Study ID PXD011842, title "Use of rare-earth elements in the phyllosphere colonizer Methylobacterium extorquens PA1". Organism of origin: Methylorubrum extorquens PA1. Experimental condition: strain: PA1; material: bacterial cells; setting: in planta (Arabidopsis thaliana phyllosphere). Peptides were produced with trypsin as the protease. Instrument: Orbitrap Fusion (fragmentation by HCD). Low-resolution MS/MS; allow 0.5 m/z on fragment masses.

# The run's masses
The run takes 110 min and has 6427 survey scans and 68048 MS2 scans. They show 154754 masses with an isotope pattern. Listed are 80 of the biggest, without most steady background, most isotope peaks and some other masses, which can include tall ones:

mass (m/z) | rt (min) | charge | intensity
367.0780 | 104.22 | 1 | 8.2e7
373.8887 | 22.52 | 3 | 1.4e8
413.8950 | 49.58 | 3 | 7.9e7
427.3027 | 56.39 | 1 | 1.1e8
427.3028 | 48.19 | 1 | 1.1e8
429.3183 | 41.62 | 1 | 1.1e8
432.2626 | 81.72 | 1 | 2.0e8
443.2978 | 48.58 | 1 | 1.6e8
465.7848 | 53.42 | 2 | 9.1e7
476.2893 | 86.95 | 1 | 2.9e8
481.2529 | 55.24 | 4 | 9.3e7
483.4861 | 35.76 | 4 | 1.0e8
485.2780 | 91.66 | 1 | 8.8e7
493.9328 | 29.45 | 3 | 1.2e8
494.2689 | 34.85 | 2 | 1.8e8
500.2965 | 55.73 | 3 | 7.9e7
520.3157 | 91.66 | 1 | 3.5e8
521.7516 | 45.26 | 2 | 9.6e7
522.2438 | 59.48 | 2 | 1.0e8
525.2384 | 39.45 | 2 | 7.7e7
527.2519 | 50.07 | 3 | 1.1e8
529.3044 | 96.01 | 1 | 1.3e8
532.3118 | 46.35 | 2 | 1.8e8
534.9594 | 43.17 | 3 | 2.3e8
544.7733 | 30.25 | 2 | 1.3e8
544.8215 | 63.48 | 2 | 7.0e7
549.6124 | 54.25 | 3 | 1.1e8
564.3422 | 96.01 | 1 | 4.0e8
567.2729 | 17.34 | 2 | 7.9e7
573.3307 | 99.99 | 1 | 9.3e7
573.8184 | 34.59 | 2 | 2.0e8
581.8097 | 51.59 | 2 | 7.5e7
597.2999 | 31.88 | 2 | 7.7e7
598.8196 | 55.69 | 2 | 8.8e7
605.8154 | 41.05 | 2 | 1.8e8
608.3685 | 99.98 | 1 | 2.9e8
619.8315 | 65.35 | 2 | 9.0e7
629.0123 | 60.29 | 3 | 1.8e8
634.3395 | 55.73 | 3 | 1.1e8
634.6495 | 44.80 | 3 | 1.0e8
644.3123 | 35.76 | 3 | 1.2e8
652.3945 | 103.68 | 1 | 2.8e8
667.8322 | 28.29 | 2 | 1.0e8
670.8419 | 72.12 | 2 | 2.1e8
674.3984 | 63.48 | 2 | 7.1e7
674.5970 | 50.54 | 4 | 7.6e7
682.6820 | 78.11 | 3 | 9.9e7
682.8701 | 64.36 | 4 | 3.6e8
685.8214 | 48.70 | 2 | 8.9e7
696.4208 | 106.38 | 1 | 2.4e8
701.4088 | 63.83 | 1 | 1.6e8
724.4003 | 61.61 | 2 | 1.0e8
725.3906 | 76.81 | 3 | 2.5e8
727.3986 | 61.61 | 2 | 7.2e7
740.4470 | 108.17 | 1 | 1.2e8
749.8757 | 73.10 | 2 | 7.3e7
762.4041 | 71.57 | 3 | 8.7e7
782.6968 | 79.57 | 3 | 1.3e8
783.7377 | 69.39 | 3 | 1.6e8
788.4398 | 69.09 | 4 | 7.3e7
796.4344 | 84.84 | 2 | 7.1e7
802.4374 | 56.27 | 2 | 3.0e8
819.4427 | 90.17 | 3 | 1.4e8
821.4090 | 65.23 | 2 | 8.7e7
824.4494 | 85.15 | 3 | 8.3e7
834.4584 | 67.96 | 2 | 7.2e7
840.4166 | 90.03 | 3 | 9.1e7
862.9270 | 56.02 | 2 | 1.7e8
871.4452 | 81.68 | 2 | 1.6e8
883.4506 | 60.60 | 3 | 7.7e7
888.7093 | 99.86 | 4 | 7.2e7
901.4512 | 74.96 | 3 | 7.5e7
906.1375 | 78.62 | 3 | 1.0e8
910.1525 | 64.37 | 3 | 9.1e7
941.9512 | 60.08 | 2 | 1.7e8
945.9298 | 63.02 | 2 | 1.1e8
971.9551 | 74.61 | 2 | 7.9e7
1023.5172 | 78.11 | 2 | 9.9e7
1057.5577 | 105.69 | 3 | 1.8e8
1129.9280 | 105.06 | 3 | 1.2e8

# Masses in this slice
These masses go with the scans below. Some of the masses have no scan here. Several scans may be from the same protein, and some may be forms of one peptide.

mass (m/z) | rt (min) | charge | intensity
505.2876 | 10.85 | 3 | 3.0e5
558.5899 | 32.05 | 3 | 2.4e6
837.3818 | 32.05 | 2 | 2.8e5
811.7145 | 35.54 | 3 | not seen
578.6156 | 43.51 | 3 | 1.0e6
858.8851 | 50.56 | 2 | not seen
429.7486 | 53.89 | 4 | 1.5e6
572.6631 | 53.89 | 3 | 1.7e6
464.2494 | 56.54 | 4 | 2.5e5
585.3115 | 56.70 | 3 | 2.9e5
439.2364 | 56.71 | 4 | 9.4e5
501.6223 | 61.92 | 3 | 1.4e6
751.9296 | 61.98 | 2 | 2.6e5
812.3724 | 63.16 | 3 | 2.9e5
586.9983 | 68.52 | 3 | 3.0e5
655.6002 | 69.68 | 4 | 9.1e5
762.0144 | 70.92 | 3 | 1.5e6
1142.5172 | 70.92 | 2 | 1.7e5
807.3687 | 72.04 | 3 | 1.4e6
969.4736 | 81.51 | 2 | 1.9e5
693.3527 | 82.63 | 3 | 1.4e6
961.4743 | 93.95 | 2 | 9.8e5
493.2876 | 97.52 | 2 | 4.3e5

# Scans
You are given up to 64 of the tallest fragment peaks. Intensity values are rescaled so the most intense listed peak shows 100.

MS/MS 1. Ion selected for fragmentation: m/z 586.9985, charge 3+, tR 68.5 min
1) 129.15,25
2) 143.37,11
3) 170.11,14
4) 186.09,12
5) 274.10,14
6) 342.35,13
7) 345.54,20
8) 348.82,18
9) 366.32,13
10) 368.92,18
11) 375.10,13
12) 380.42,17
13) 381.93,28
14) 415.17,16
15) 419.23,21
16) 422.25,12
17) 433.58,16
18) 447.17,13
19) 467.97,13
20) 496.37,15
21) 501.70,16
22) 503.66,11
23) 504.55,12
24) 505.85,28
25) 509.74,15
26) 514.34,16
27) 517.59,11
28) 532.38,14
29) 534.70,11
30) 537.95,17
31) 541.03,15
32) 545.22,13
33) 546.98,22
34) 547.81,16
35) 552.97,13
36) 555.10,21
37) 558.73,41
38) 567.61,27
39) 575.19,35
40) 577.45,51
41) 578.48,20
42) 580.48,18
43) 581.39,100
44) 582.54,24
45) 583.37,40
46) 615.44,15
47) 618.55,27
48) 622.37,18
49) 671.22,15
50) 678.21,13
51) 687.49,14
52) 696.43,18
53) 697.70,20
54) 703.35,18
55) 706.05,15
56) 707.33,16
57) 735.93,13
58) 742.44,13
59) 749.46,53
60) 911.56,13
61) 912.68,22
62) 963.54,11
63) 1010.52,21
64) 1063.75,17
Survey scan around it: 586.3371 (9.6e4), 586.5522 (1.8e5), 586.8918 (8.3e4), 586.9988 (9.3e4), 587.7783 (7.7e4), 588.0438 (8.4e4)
What it could be:
1. (carb)-GRLNVLTNVMAKPFR: about even
From: 2-oxoglutarate dehydrogenase E1 component (BK022_07270, A0A1S1P2J4, Methylorubrum extorquens), if the peptide is right
Fragment annotation:
- b2++, 129.15
- b6++, 348.82
- y3, 419.23
- b9++, 505.85
- y9++, 532.38
- precursor-H2O+++, 581.39
- b5, 583.37
- b12++, 671.22
- b6, 696.43
- y6, 749.46
- b8, 911.56
- b9, 1010.52

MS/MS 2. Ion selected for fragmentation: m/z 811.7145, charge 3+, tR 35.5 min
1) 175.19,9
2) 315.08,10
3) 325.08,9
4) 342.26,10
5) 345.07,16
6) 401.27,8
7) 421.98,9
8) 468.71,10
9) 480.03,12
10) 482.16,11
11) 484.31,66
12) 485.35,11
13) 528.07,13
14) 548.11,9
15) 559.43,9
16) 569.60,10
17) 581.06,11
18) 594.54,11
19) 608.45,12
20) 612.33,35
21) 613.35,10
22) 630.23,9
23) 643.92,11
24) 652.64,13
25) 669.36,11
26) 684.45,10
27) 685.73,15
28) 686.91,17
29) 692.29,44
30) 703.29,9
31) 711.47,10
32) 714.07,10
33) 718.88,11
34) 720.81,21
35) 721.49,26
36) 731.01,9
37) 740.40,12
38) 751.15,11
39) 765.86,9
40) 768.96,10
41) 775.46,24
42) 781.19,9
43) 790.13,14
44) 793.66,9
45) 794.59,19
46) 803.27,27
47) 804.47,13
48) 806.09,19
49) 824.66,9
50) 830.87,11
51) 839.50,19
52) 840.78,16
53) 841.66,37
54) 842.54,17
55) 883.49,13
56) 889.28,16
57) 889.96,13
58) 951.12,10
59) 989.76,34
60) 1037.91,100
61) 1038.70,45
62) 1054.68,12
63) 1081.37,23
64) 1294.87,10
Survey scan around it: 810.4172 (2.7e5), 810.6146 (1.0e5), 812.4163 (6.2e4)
What it could be:
1. GGSASPAEVEGSGDVKYHLGASSDR: about even
From: 2-oxoglutarate dehydrogenase E1 component (BK022_07270, A0A1S1P2J4, Methylorubrum extorquens), if the peptide is right
Fragment annotation:
- y1, 175.19
- y8++, 421.98
- b7, 528.07
- y20+++, 692.29
- y13++, 703.29
- precursor-H2O+++, 806.09
- y16++, 839.50
- y17++, 889.28
- y20++, 1037.91
- y21++, 1081.37

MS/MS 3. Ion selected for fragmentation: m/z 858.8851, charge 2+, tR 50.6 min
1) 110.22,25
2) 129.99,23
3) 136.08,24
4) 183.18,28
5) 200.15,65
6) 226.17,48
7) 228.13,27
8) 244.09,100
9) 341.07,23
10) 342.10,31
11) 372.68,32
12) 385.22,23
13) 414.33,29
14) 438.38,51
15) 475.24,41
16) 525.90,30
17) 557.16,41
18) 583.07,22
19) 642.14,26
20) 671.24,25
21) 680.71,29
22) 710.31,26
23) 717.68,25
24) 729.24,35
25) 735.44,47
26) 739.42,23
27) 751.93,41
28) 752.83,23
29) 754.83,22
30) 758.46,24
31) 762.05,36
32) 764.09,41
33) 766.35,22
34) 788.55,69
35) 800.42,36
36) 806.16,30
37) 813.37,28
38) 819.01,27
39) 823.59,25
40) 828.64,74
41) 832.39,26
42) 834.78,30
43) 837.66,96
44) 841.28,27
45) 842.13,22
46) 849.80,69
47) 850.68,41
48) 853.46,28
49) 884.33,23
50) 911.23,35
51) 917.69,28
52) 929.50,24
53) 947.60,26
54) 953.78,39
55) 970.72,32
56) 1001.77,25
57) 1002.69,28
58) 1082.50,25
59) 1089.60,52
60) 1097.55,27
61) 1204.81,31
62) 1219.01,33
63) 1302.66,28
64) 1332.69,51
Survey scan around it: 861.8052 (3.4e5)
What it could be:
1. (carb)-FGHNEGDEPAFTQPK: highly likely
From: 2-oxoglutarate dehydrogenase E1 component (BK022_07270, A0A1S1P2J4, Methylorubrum extorquens)
Fragment annotation:
- Imm-H, 110.22
- y2-H2O, 226.17
- b3, 385.22
- y13++, 735.44
- y14++, 764.09
- y7, 788.55
- b7, 800.42
- precursor-H2O++, 849.80
- y8, 917.69
- b8, 929.50
- y10, 1089.60
- b10, 1097.55
- y12, 1332.69

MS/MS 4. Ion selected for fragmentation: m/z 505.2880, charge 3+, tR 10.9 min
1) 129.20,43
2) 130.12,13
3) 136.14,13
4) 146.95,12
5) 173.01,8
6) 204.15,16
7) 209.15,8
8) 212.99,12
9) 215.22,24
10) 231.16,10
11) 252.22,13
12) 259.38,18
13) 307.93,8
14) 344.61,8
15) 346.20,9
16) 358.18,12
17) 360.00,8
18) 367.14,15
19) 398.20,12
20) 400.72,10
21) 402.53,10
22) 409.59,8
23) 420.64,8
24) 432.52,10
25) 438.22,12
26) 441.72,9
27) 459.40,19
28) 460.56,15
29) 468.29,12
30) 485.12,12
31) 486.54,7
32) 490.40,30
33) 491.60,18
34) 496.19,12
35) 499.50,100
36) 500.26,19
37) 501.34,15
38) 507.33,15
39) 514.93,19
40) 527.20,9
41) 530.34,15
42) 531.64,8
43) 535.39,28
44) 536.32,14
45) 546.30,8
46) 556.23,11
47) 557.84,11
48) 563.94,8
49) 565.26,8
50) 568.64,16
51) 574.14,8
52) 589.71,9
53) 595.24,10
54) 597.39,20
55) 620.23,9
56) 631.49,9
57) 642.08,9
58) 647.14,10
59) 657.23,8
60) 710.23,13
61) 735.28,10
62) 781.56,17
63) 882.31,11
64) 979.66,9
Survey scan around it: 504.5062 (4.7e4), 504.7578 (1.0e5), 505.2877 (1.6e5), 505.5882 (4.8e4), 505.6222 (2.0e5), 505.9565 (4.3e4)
What it could be:
1. IRKHPTALETYGK: almost certain
From: 2-oxoglutarate dehydrogenase E1 component (BK022_07270, A0A1S1P2J4, Methylorubrum extorquens)
Fragment annotation:
- y1-H2O, 129.20
- Imm-Y, 136.14
- y1, 146.95
- y2, 204.15
- b2-H2O, 252.22
- y3, 367.14
- b3, 398.20
- y8++, 441.72
- b8++, 459.40
- y4, 468.29
- y9++, 490.40
- precursor-H2O+++, 499.50
- b4, 535.39
- b10++, 574.14
- y5, 597.39
- y6, 710.23
- y7, 781.56
- y8, 882.31
- y9, 979.66

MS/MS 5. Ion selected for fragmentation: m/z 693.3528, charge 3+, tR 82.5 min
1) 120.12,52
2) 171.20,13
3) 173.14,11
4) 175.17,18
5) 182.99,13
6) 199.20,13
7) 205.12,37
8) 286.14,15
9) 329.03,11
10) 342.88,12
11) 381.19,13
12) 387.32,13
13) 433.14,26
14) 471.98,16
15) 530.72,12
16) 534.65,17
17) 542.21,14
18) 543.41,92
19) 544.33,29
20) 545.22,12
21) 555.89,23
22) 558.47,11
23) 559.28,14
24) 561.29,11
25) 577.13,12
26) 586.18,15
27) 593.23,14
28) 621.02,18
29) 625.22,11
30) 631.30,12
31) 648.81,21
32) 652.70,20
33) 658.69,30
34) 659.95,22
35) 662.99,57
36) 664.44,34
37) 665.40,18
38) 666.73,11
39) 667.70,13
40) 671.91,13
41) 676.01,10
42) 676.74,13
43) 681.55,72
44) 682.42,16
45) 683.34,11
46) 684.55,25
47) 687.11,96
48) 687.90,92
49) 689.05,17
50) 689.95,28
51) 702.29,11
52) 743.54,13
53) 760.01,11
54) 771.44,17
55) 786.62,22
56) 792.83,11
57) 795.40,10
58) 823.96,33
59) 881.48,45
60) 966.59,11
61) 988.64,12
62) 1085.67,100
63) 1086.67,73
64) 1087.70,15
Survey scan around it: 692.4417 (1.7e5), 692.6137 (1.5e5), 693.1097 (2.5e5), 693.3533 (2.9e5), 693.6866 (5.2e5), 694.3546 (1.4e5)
What it could be:
1. FGLDGGESMVPAMEQIIKR: almost certain
From: 2-oxoglutarate dehydrogenase E1 component (BK022_07270, A0A1S1P2J4, Methylorubrum extorquens)
Fragment annotation:
- Imm-F, 120.12
- y1, 175.17
- b2, 205.12
- y9++, 543.41
- y10++, 593.23
- y11++, 658.69
- y6, 786.62
- y8, 988.64
- y9, 1085.67
- y9 13C, 1086.67

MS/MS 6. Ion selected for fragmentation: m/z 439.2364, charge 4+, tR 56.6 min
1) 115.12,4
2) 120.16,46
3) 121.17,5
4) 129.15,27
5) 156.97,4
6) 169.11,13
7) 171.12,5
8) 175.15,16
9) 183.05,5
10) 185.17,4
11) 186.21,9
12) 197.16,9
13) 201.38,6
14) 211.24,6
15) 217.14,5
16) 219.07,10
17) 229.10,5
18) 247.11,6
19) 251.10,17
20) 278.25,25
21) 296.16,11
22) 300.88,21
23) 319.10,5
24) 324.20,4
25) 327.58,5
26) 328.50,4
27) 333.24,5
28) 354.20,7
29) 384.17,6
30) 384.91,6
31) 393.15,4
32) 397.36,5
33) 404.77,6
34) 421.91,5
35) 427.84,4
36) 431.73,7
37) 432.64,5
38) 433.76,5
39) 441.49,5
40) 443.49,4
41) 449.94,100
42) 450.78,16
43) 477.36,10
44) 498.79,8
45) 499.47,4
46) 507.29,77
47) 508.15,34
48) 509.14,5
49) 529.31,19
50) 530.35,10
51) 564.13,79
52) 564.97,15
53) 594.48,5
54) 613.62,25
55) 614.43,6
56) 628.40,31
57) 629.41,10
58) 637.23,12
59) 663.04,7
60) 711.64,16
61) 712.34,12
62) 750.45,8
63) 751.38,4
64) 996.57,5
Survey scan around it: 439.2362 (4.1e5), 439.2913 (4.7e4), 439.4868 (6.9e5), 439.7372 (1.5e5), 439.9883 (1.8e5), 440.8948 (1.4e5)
What it could be:
1. FGKPVVIDMLC(cam)YRR: almost certain
From: 2-oxoglutarate dehydrogenase E1 component (BK022_07270, A0A1S1P2J4, Methylorubrum extorquens)
Fragment annotation:
- Imm-F, 120.16
- y1, 175.15
- b3, 333.24
- y6++, 449.94
- y3-NH3, 477.36
- y7++, 507.29
- b5, 529.31
- y8++, 564.13
- y9++, 613.62
- b6, 628.40
- b6 13C, 629.41
- y4-NH3, 637.23
- y10++, 663.04
- y11++, 711.64
- b12++, 712.34
- y5-NH3, 750.45
- y5-NH3 13C, 751.38

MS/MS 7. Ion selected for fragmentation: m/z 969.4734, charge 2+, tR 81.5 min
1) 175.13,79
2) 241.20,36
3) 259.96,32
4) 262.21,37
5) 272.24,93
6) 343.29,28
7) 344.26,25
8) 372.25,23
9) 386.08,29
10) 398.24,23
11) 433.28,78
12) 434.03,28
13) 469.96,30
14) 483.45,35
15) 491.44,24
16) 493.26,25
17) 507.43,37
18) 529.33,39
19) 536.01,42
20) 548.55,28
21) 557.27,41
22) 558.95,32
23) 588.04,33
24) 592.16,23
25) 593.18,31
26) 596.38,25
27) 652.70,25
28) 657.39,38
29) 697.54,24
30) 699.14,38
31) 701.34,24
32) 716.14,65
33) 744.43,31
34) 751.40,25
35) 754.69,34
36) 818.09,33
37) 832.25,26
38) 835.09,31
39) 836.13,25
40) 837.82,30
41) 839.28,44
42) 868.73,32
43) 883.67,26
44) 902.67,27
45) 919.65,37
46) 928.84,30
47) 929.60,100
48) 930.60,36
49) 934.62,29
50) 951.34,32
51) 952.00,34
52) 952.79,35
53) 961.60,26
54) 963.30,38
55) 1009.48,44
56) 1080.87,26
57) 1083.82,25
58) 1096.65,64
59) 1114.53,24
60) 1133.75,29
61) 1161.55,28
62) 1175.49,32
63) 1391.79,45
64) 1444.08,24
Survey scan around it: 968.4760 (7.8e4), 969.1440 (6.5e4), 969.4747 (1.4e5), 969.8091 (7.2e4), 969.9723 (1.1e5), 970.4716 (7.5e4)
What it could be:
1. FGLDGGESM(ox)VPAMEQIIK: highly likely
From: 2-oxoglutarate dehydrogenase E1 component (BK022_07270, A0A1S1P2J4, Methylorubrum extorquens)
Fragment annotation:
- b4, 433.28
- y4-H2O, 483.45
- b6-H2O, 529.33
- y7, 832.25
- y8, 929.60
- y8 13C, 930.60
- b10, 1009.48
- y10, 1175.49
- y12, 1391.79

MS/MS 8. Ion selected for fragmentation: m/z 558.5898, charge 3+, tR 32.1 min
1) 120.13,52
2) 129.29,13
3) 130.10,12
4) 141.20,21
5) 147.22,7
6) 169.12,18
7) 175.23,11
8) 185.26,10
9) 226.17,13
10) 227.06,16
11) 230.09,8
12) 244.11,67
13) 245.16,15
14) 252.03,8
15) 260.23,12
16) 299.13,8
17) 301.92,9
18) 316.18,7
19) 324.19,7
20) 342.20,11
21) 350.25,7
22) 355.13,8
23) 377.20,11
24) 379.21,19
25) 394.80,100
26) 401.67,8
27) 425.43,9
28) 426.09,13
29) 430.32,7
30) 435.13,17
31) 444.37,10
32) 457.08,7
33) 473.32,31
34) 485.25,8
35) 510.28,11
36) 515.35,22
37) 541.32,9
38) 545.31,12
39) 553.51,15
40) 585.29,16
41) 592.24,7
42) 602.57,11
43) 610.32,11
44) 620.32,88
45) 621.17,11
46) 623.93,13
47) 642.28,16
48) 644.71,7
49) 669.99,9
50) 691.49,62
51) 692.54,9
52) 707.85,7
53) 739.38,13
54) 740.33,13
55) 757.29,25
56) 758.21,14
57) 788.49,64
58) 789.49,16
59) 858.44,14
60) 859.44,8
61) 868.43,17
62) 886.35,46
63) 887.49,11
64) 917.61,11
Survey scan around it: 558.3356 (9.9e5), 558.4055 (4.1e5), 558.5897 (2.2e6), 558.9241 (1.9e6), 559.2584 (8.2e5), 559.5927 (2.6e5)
Compared with scan 3, this peptide measures about 43.01 Da lighter. The peaks in common include scan 3's y7 and y8. Moved by the same mass: scan 3's b3 to 342.20, b7 to 757.29, b8 to 886.35.
What it could be:
1. FGHNEGDEPAFTQPK: almost certain
From: 2-oxoglutarate dehydrogenase E1 component (BK022_07270, A0A1S1P2J4, Methylorubrum extorquens)
Fragment annotation:
- Imm-F, 120.13
- y1, 147.22
- y2-H2O, 226.17
- y2, 244.11
- b3-H2O, 324.19
- b3, 342.20
- y3-NH3, 355.13
- b7++, 379.21
- y7++, 394.80
- y4, 473.32
- y10++, 545.31
- b5, 585.29
- b11-H2O++, 592.24
- y5, 620.32
- y5 13C, 621.17
- b6, 642.28
- y6, 691.49
- y6 13C, 692.54
- b7, 757.29
- b7 13C, 758.21
- y7, 788.49
- y7 13C, 789.49
- b8, 886.35
- b8 13C, 887.49
- y8, 917.61

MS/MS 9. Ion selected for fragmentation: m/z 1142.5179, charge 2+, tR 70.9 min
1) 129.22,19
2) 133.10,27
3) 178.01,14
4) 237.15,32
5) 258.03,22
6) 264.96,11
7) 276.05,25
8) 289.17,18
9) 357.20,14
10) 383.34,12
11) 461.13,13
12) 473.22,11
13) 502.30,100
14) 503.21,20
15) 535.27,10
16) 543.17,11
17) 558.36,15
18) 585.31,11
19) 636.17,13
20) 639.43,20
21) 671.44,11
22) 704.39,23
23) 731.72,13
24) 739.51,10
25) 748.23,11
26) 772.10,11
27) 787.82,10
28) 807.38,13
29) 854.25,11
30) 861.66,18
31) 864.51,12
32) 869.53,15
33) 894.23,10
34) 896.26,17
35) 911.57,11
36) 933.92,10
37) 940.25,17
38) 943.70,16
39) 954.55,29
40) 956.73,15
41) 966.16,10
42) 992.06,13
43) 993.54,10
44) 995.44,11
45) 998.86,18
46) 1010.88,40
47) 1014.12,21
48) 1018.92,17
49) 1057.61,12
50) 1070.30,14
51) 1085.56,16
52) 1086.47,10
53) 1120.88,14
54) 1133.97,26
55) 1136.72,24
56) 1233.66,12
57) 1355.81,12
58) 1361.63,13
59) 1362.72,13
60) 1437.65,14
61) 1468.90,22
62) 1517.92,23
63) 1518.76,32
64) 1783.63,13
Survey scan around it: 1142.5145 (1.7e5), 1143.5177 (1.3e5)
What it could be:
1. TYC(cam)QTLGVEFMHISDPEEK: almost certain
From: 2-oxoglutarate dehydrogenase E1 component (BK022_07270, A0A1S1P2J4, Methylorubrum extorquens)
Fragment annotation:
- y1-H2O, 129.22
- a2, 237.15
- y4, 502.30
- y4 13C, 503.21
- b4-H2O, 535.27
- y6, 704.39
- a6, 739.51
- b7-NH3, 807.38
- y8, 954.55
- y17++, 1010.88
- y9, 1085.56
- y9 13C, 1086.47
- y11, 1361.63
- y11 13C, 1362.72

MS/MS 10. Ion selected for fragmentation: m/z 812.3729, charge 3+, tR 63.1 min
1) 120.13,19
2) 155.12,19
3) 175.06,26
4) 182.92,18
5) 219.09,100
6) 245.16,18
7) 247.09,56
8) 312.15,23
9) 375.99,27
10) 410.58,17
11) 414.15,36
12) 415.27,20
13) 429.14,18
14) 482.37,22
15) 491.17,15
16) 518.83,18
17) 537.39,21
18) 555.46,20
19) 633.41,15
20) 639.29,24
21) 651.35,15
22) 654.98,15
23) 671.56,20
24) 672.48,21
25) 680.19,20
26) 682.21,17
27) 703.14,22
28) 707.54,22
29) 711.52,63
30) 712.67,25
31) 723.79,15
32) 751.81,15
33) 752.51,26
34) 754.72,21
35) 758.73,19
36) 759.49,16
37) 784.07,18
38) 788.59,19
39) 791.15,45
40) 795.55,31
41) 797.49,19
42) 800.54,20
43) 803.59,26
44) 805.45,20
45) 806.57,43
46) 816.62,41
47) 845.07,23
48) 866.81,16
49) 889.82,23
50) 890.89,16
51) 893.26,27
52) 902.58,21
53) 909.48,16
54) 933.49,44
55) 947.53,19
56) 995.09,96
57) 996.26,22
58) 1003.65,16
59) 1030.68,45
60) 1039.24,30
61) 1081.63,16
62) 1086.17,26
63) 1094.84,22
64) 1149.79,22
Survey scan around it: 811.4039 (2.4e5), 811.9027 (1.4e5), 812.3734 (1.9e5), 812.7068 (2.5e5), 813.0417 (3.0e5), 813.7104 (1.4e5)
What it could be:
1. M(ox)VEAPIFHC(cam)NGDDPEAVTFAAK: highly likely
From: 2-oxoglutarate dehydrogenase E1 component (BK022_07270, A0A1S1P2J4, Methylorubrum extorquens)
Fragment annotation:
- Imm-F, 120.13
- a2, 219.09
- b2, 247.09
- b3, 375.99
- b4-H2O, 429.14
- y5, 537.39
- b6-H2O, 639.29
- y7, 707.54
- b13++, 751.81
- b14++, 800.54
- precursor-H2O+++, 806.57
- y15++, 816.62
- y16++, 889.82
- y9, 933.49
- y18++, 995.09
- y19++, 1030.68

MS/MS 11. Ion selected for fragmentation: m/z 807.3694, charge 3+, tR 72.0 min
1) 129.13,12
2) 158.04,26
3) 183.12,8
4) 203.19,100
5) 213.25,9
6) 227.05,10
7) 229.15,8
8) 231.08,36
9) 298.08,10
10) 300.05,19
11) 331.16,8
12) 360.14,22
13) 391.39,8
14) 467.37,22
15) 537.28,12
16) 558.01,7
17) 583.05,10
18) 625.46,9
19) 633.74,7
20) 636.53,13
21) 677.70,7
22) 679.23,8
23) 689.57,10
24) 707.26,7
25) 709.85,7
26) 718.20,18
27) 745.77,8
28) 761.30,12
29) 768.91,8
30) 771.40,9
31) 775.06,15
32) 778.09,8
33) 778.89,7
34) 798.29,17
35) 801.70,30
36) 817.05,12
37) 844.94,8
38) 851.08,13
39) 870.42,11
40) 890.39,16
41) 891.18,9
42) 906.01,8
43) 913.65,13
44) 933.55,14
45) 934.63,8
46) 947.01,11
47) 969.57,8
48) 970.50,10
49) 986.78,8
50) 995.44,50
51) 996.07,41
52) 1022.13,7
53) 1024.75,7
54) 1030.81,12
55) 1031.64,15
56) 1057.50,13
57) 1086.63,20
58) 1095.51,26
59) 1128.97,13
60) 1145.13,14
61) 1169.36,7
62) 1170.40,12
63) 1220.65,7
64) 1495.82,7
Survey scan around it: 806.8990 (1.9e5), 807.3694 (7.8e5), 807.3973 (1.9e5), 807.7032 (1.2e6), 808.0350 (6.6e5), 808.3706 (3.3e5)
Relative to scan 10, the neutral mass is about 15.01 Da lighter. The peaks in common include scan 10's y5, y7, y9, y15++, y18++ and y19++.
What it could be:
1. MVEAPIFHC(cam)N(deam)GDDPEAVTFAAK: highly likely
From: 2-oxoglutarate dehydrogenase E1 component (BK022_07270, A0A1S1P2J4, Methylorubrum extorquens)
Fragment annotation:
- y1-H2O, 129.13
- a2, 203.19
- b2-H2O, 213.25
- b2, 231.08
- b3, 360.14
- y9++, 467.37
- y5, 537.28
- y6, 636.53
- b12-H2O++, 677.70
- y7, 707.26
- precursor-H2O+++, 801.70
- y15++, 817.05
- y16++, 890.39
- y9, 933.55
- y9 13C, 934.63
- y17++, 947.01
- y18++, 995.44
- y19-H2O++, 1022.13
- y19++, 1030.81
- b19-H2O++ or a9, 1057.50
- y20-H2O++, 1086.63
- y20++, 1095.51
- b21-NH3++ or b21-H2O++, 1128.97
- y21++, 1145.13
- y12, 1220.65
- y14, 1495.82

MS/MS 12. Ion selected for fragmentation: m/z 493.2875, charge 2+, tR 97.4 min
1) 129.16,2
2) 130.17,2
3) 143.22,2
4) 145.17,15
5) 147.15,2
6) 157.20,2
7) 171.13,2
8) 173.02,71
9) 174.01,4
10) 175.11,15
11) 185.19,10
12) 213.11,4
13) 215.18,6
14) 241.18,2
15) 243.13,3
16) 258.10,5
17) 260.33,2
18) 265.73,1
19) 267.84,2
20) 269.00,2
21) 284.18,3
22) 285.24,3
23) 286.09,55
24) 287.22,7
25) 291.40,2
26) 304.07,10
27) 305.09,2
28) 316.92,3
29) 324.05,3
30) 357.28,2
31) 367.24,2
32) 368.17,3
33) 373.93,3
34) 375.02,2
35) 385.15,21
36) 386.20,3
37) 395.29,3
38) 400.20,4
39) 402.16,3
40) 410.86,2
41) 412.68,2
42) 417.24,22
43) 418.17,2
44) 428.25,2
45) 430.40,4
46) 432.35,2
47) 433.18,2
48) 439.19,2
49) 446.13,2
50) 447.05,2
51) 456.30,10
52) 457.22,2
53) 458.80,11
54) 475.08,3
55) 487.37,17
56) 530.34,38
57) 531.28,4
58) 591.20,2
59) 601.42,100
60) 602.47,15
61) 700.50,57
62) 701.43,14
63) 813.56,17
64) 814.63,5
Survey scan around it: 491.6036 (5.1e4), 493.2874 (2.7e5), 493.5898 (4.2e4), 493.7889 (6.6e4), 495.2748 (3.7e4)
What it could be:
1. (carb)-EIVAILER: highly likely
From: 2-oxoglutarate dehydrogenase E1 component (BK022_07270, A0A1S1P2J4, Methylorubrum extorquens)
Fragment annotation:
- a1, 145.17
- y1-H2O, 157.20
- b1, 173.02
- y1, 175.11
- a2, 258.10
- b2, 286.09
- y2, 304.07
- a3, 357.28
- b3, 385.15
- b3 13C, 386.20
- y3-NH3, 400.20
- y3, 417.24
- y3 13C, 418.17
- b4, 456.30
- b4 13C, 457.22
- y4, 530.34
- y4 13C, 531.28
- y5, 601.42
- y5 13C, 602.47
- y6, 700.50
- y6 13C, 701.43
- y7, 813.56
- y7 13C, 814.63

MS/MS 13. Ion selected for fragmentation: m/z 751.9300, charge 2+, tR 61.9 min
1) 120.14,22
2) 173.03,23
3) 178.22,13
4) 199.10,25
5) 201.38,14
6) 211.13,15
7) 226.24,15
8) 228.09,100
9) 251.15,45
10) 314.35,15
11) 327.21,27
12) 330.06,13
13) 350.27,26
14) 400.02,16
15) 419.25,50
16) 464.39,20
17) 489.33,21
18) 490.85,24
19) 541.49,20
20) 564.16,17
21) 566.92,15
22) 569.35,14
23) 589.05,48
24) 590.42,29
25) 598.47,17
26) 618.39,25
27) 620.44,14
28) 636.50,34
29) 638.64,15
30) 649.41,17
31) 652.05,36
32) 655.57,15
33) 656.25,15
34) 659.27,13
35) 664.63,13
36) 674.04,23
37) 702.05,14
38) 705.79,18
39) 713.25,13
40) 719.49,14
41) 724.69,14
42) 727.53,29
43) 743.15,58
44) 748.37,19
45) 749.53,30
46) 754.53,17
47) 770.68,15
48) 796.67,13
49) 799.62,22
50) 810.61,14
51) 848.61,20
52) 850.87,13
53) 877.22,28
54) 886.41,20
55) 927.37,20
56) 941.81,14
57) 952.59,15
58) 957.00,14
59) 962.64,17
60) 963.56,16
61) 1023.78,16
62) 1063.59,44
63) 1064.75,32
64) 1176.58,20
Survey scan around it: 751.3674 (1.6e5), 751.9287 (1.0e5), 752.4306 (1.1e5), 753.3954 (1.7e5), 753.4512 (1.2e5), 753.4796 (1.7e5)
What it could be:
1. LNVLTNVMAKPFR: almost certain
From: 2-oxoglutarate dehydrogenase E1 component (BK022_07270, A0A1S1P2J4, Methylorubrum extorquens)
Fragment annotation:
- Imm-F, 120.14
- b2-NH3, 211.13
- b2, 228.09
- b3, 327.21
- y3, 419.25
- b5, 541.49
- y10++, 589.05
- y5, 618.39
- y11++, 638.64
- precursor-H2O++, 743.15
- y6, 749.53
- b7, 754.53
- y7, 848.61
- y8, 962.64
- y9, 1063.59
- y9 13C, 1064.75
- y10, 1176.58

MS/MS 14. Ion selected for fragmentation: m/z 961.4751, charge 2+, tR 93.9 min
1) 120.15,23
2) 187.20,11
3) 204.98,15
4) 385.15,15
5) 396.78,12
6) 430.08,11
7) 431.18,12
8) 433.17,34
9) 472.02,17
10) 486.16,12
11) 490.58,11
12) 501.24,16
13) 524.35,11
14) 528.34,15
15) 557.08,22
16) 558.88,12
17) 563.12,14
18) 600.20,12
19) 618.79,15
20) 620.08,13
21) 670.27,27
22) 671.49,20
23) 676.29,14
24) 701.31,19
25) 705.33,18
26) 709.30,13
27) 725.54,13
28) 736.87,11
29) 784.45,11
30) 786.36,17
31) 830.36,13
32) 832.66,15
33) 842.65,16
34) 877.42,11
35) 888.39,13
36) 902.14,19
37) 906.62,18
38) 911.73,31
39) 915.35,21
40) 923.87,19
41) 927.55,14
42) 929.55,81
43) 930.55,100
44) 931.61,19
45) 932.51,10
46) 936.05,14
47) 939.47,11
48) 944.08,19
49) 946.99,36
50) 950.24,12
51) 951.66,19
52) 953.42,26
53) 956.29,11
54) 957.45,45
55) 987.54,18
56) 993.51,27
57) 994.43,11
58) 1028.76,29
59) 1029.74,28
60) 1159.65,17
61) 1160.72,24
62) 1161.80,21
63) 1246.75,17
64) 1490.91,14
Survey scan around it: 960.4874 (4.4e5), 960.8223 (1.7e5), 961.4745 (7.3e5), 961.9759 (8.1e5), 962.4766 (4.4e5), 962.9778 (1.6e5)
Against scan 7, the neutral mass is about 16.00 Da lighter. The peaks in common include that scan's b4, y7 and y8. Moved by the same mass: that scan's b10 to 993.51, y10 to 1159.65.
What it could be:
1. FGLDGGESMVPAMEQIIK: almost certain
From: 2-oxoglutarate dehydrogenase E1 component (BK022_07270, A0A1S1P2J4, Methylorubrum extorquens)
Fragment annotation:
- b2-H2O, 187.20
- b2, 204.98
- b4, 433.17
- y4, 501.24
- b7, 676.29
- y7, 832.66
- y8, 929.55
- b10, 993.51
- b10 13C, 994.43
- y9, 1028.76
- y10, 1159.65
- y11, 1246.75

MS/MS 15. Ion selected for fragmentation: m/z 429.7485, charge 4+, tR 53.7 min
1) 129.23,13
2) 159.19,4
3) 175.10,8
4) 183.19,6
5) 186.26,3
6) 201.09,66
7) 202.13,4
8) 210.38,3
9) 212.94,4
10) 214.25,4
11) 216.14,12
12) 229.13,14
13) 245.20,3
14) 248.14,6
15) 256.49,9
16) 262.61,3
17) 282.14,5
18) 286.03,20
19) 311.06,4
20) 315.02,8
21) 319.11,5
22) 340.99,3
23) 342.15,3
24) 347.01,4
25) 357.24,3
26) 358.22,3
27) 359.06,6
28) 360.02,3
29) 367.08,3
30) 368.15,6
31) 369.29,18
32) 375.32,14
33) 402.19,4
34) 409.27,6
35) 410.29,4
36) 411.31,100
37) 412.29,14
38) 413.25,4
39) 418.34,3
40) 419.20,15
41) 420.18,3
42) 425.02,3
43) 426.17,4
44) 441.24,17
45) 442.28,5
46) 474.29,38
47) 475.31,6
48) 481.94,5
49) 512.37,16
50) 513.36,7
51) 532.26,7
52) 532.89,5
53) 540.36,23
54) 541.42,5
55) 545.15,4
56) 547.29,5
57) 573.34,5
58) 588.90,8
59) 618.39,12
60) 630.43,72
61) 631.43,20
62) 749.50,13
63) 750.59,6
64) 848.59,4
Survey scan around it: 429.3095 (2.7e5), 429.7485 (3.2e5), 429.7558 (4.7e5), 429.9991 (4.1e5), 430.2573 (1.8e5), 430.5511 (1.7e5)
Relative to scan 13, this peptide measures about 213.12 Da heavier. Recurring here: scan 13's y3, y5, y6, y7 and y10++. Shifted by that mass: that scan's b2 to 441.24 (b4 here), b3 to 540.36 (b5 here).
What it could be:
1. GRLNVLTNVMAKPFR: almost certain
From: 2-oxoglutarate dehydrogenase E1 component (BK022_07270, A0A1S1P2J4, Methylorubrum extorquens)
Fragment annotation:
- y1, 175.10
- b2, 214.25
- y6++, 375.32
- y3-NH3, 402.19
- y3, 419.20
- y3 13C, 420.18
- b4, 441.24
- b4 13C, 442.28
- y8++, 481.94
- a5, 512.37
- y9++, 532.26
- b5, 540.36
- b5 13C, 541.42
- y4, 547.29
- y10++, 588.90
- y5, 618.39
- y6, 749.50
- y6 13C, 750.59
- y7, 848.59

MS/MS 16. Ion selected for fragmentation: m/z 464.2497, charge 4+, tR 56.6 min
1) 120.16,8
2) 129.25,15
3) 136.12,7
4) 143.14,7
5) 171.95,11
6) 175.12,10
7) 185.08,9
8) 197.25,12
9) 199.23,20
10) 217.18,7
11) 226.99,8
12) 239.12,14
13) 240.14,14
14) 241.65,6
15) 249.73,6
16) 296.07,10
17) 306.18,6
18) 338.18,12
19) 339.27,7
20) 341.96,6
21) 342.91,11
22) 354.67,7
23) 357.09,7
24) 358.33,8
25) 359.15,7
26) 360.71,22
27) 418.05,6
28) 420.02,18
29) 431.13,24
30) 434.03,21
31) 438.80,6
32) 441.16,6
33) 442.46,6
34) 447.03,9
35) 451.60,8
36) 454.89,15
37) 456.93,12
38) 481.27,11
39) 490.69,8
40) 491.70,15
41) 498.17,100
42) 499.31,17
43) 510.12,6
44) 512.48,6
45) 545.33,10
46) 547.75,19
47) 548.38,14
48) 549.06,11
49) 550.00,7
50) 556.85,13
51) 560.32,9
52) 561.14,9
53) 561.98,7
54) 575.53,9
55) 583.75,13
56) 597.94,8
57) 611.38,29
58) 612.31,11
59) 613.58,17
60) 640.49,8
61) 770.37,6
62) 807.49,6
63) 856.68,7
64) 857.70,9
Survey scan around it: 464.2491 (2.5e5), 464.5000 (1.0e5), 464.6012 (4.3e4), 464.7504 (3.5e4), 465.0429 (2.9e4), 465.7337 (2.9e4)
What it could be:
1. QKFGKPVVIDMLC(cam)YR: almost certain
From: 2-oxoglutarate dehydrogenase E1 component (BK022_07270, A0A1S1P2J4, Methylorubrum extorquens)
Fragment annotation:
- Imm-F, 120.16
- b2++, 129.25
- Imm-Y, 136.12
- y1, 175.12
- b2-H2O, 239.12
- b2-NH3, 240.14
- y3++, 249.73
- y4++, 306.18
- y2, 338.18
- y3-NH3, 481.27
- y3, 498.17
- b10++, 556.85
- y4, 611.38
- y4 13C, 612.31
- b11-H2O++, 613.58

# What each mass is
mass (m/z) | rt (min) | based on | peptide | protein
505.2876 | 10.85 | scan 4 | IRKHPTALETYGK | 2-oxoglutarate dehydrogenase E1 component (A0A1S1P2J4)
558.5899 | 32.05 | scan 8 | FGHNEGDEPAFTQPK | 2-oxoglutarate dehydrogenase E1 component (A0A1S1P2J4)
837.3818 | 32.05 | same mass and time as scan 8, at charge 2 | FGHNEGDEPAFTQPK | 2-oxoglutarate dehydrogenase E1 component (A0A1S1P2J4)
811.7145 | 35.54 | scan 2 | GGSASPAEVEGSGDVKYHLGASSDR (only a guess) | 2-oxoglutarate dehydrogenase E1 component (A0A1S1P2J4), if the peptide is right
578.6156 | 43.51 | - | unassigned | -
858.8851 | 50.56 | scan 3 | (carb)-FGHNEGDEPAFTQPK | 2-oxoglutarate dehydrogenase E1 component (A0A1S1P2J4)
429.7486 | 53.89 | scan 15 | GRLNVLTNVMAKPFR | 2-oxoglutarate dehydrogenase E1 component (A0A1S1P2J4)
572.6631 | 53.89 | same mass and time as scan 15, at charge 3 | GRLNVLTNVMAKPFR | 2-oxoglutarate dehydrogenase E1 component (A0A1S1P2J4)
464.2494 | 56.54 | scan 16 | QKFGKPVVIDMLC(cam)YR | 2-oxoglutarate dehydrogenase E1 component (A0A1S1P2J4)
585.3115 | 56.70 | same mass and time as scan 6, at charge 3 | FGKPVVIDMLC(cam)YRR | 2-oxoglutarate dehydrogenase E1 component (A0A1S1P2J4)
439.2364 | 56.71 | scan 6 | FGKPVVIDMLC(cam)YRR | 2-oxoglutarate dehydrogenase E1 component (A0A1S1P2J4)
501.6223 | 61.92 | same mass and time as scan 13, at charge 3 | LNVLTNVMAKPFR | 2-oxoglutarate dehydrogenase E1 component (A0A1S1P2J4)
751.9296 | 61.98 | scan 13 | LNVLTNVMAKPFR | 2-oxoglutarate dehydrogenase E1 component (A0A1S1P2J4)
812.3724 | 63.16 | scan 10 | M(ox)VEAPIFHC(cam)NGDDPEAVTFAAK | 2-oxoglutarate dehydrogenase E1 component (A0A1S1P2J4)
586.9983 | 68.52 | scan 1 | (carb)-GRLNVLTNVMAKPFR (only a guess) | 2-oxoglutarate dehydrogenase E1 component (A0A1S1P2J4), if the peptide is right
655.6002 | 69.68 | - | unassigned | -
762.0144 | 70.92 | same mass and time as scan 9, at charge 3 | TYC(cam)QTLGVEFMHISDPEEK | 2-oxoglutarate dehydrogenase E1 component (A0A1S1P2J4)
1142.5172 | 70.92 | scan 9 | TYC(cam)QTLGVEFMHISDPEEK | 2-oxoglutarate dehydrogenase E1 component (A0A1S1P2J4)
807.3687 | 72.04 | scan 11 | MVEAPIFHC(cam)N(deam)GDDPEAVTFAAK | 2-oxoglutarate dehydrogenase E1 component (A0A1S1P2J4)
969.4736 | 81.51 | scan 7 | FGLDGGESM(ox)VPAMEQIIK | 2-oxoglutarate dehydrogenase E1 component (A0A1S1P2J4)
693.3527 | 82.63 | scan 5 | FGLDGGESMVPAMEQIIKR | 2-oxoglutarate dehydrogenase E1 component (A0A1S1P2J4)
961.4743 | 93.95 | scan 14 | FGLDGGESMVPAMEQIIK | 2-oxoglutarate dehydrogenase E1 component (A0A1S1P2J4)
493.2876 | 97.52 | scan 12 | (carb)-EIVAILER | 2-oxoglutarate dehydrogenase E1 component (A0A1S1P2J4)

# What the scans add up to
- Scans 3, 4, 5, 6, 7, 8, 9, 10, 11, 12, 13, 14, 15 and 16: 11 peptides of 2-oxoglutarate dehydrogenase E1 component (BK022_07270, A0A1S1P2J4, Methylorubrum extorquens). These scans cover residues 195-221, 269-287, 304-318, 460-481, 488-518 and 523-535 of its 996 residues. Scans 1 and 2 may belong here too.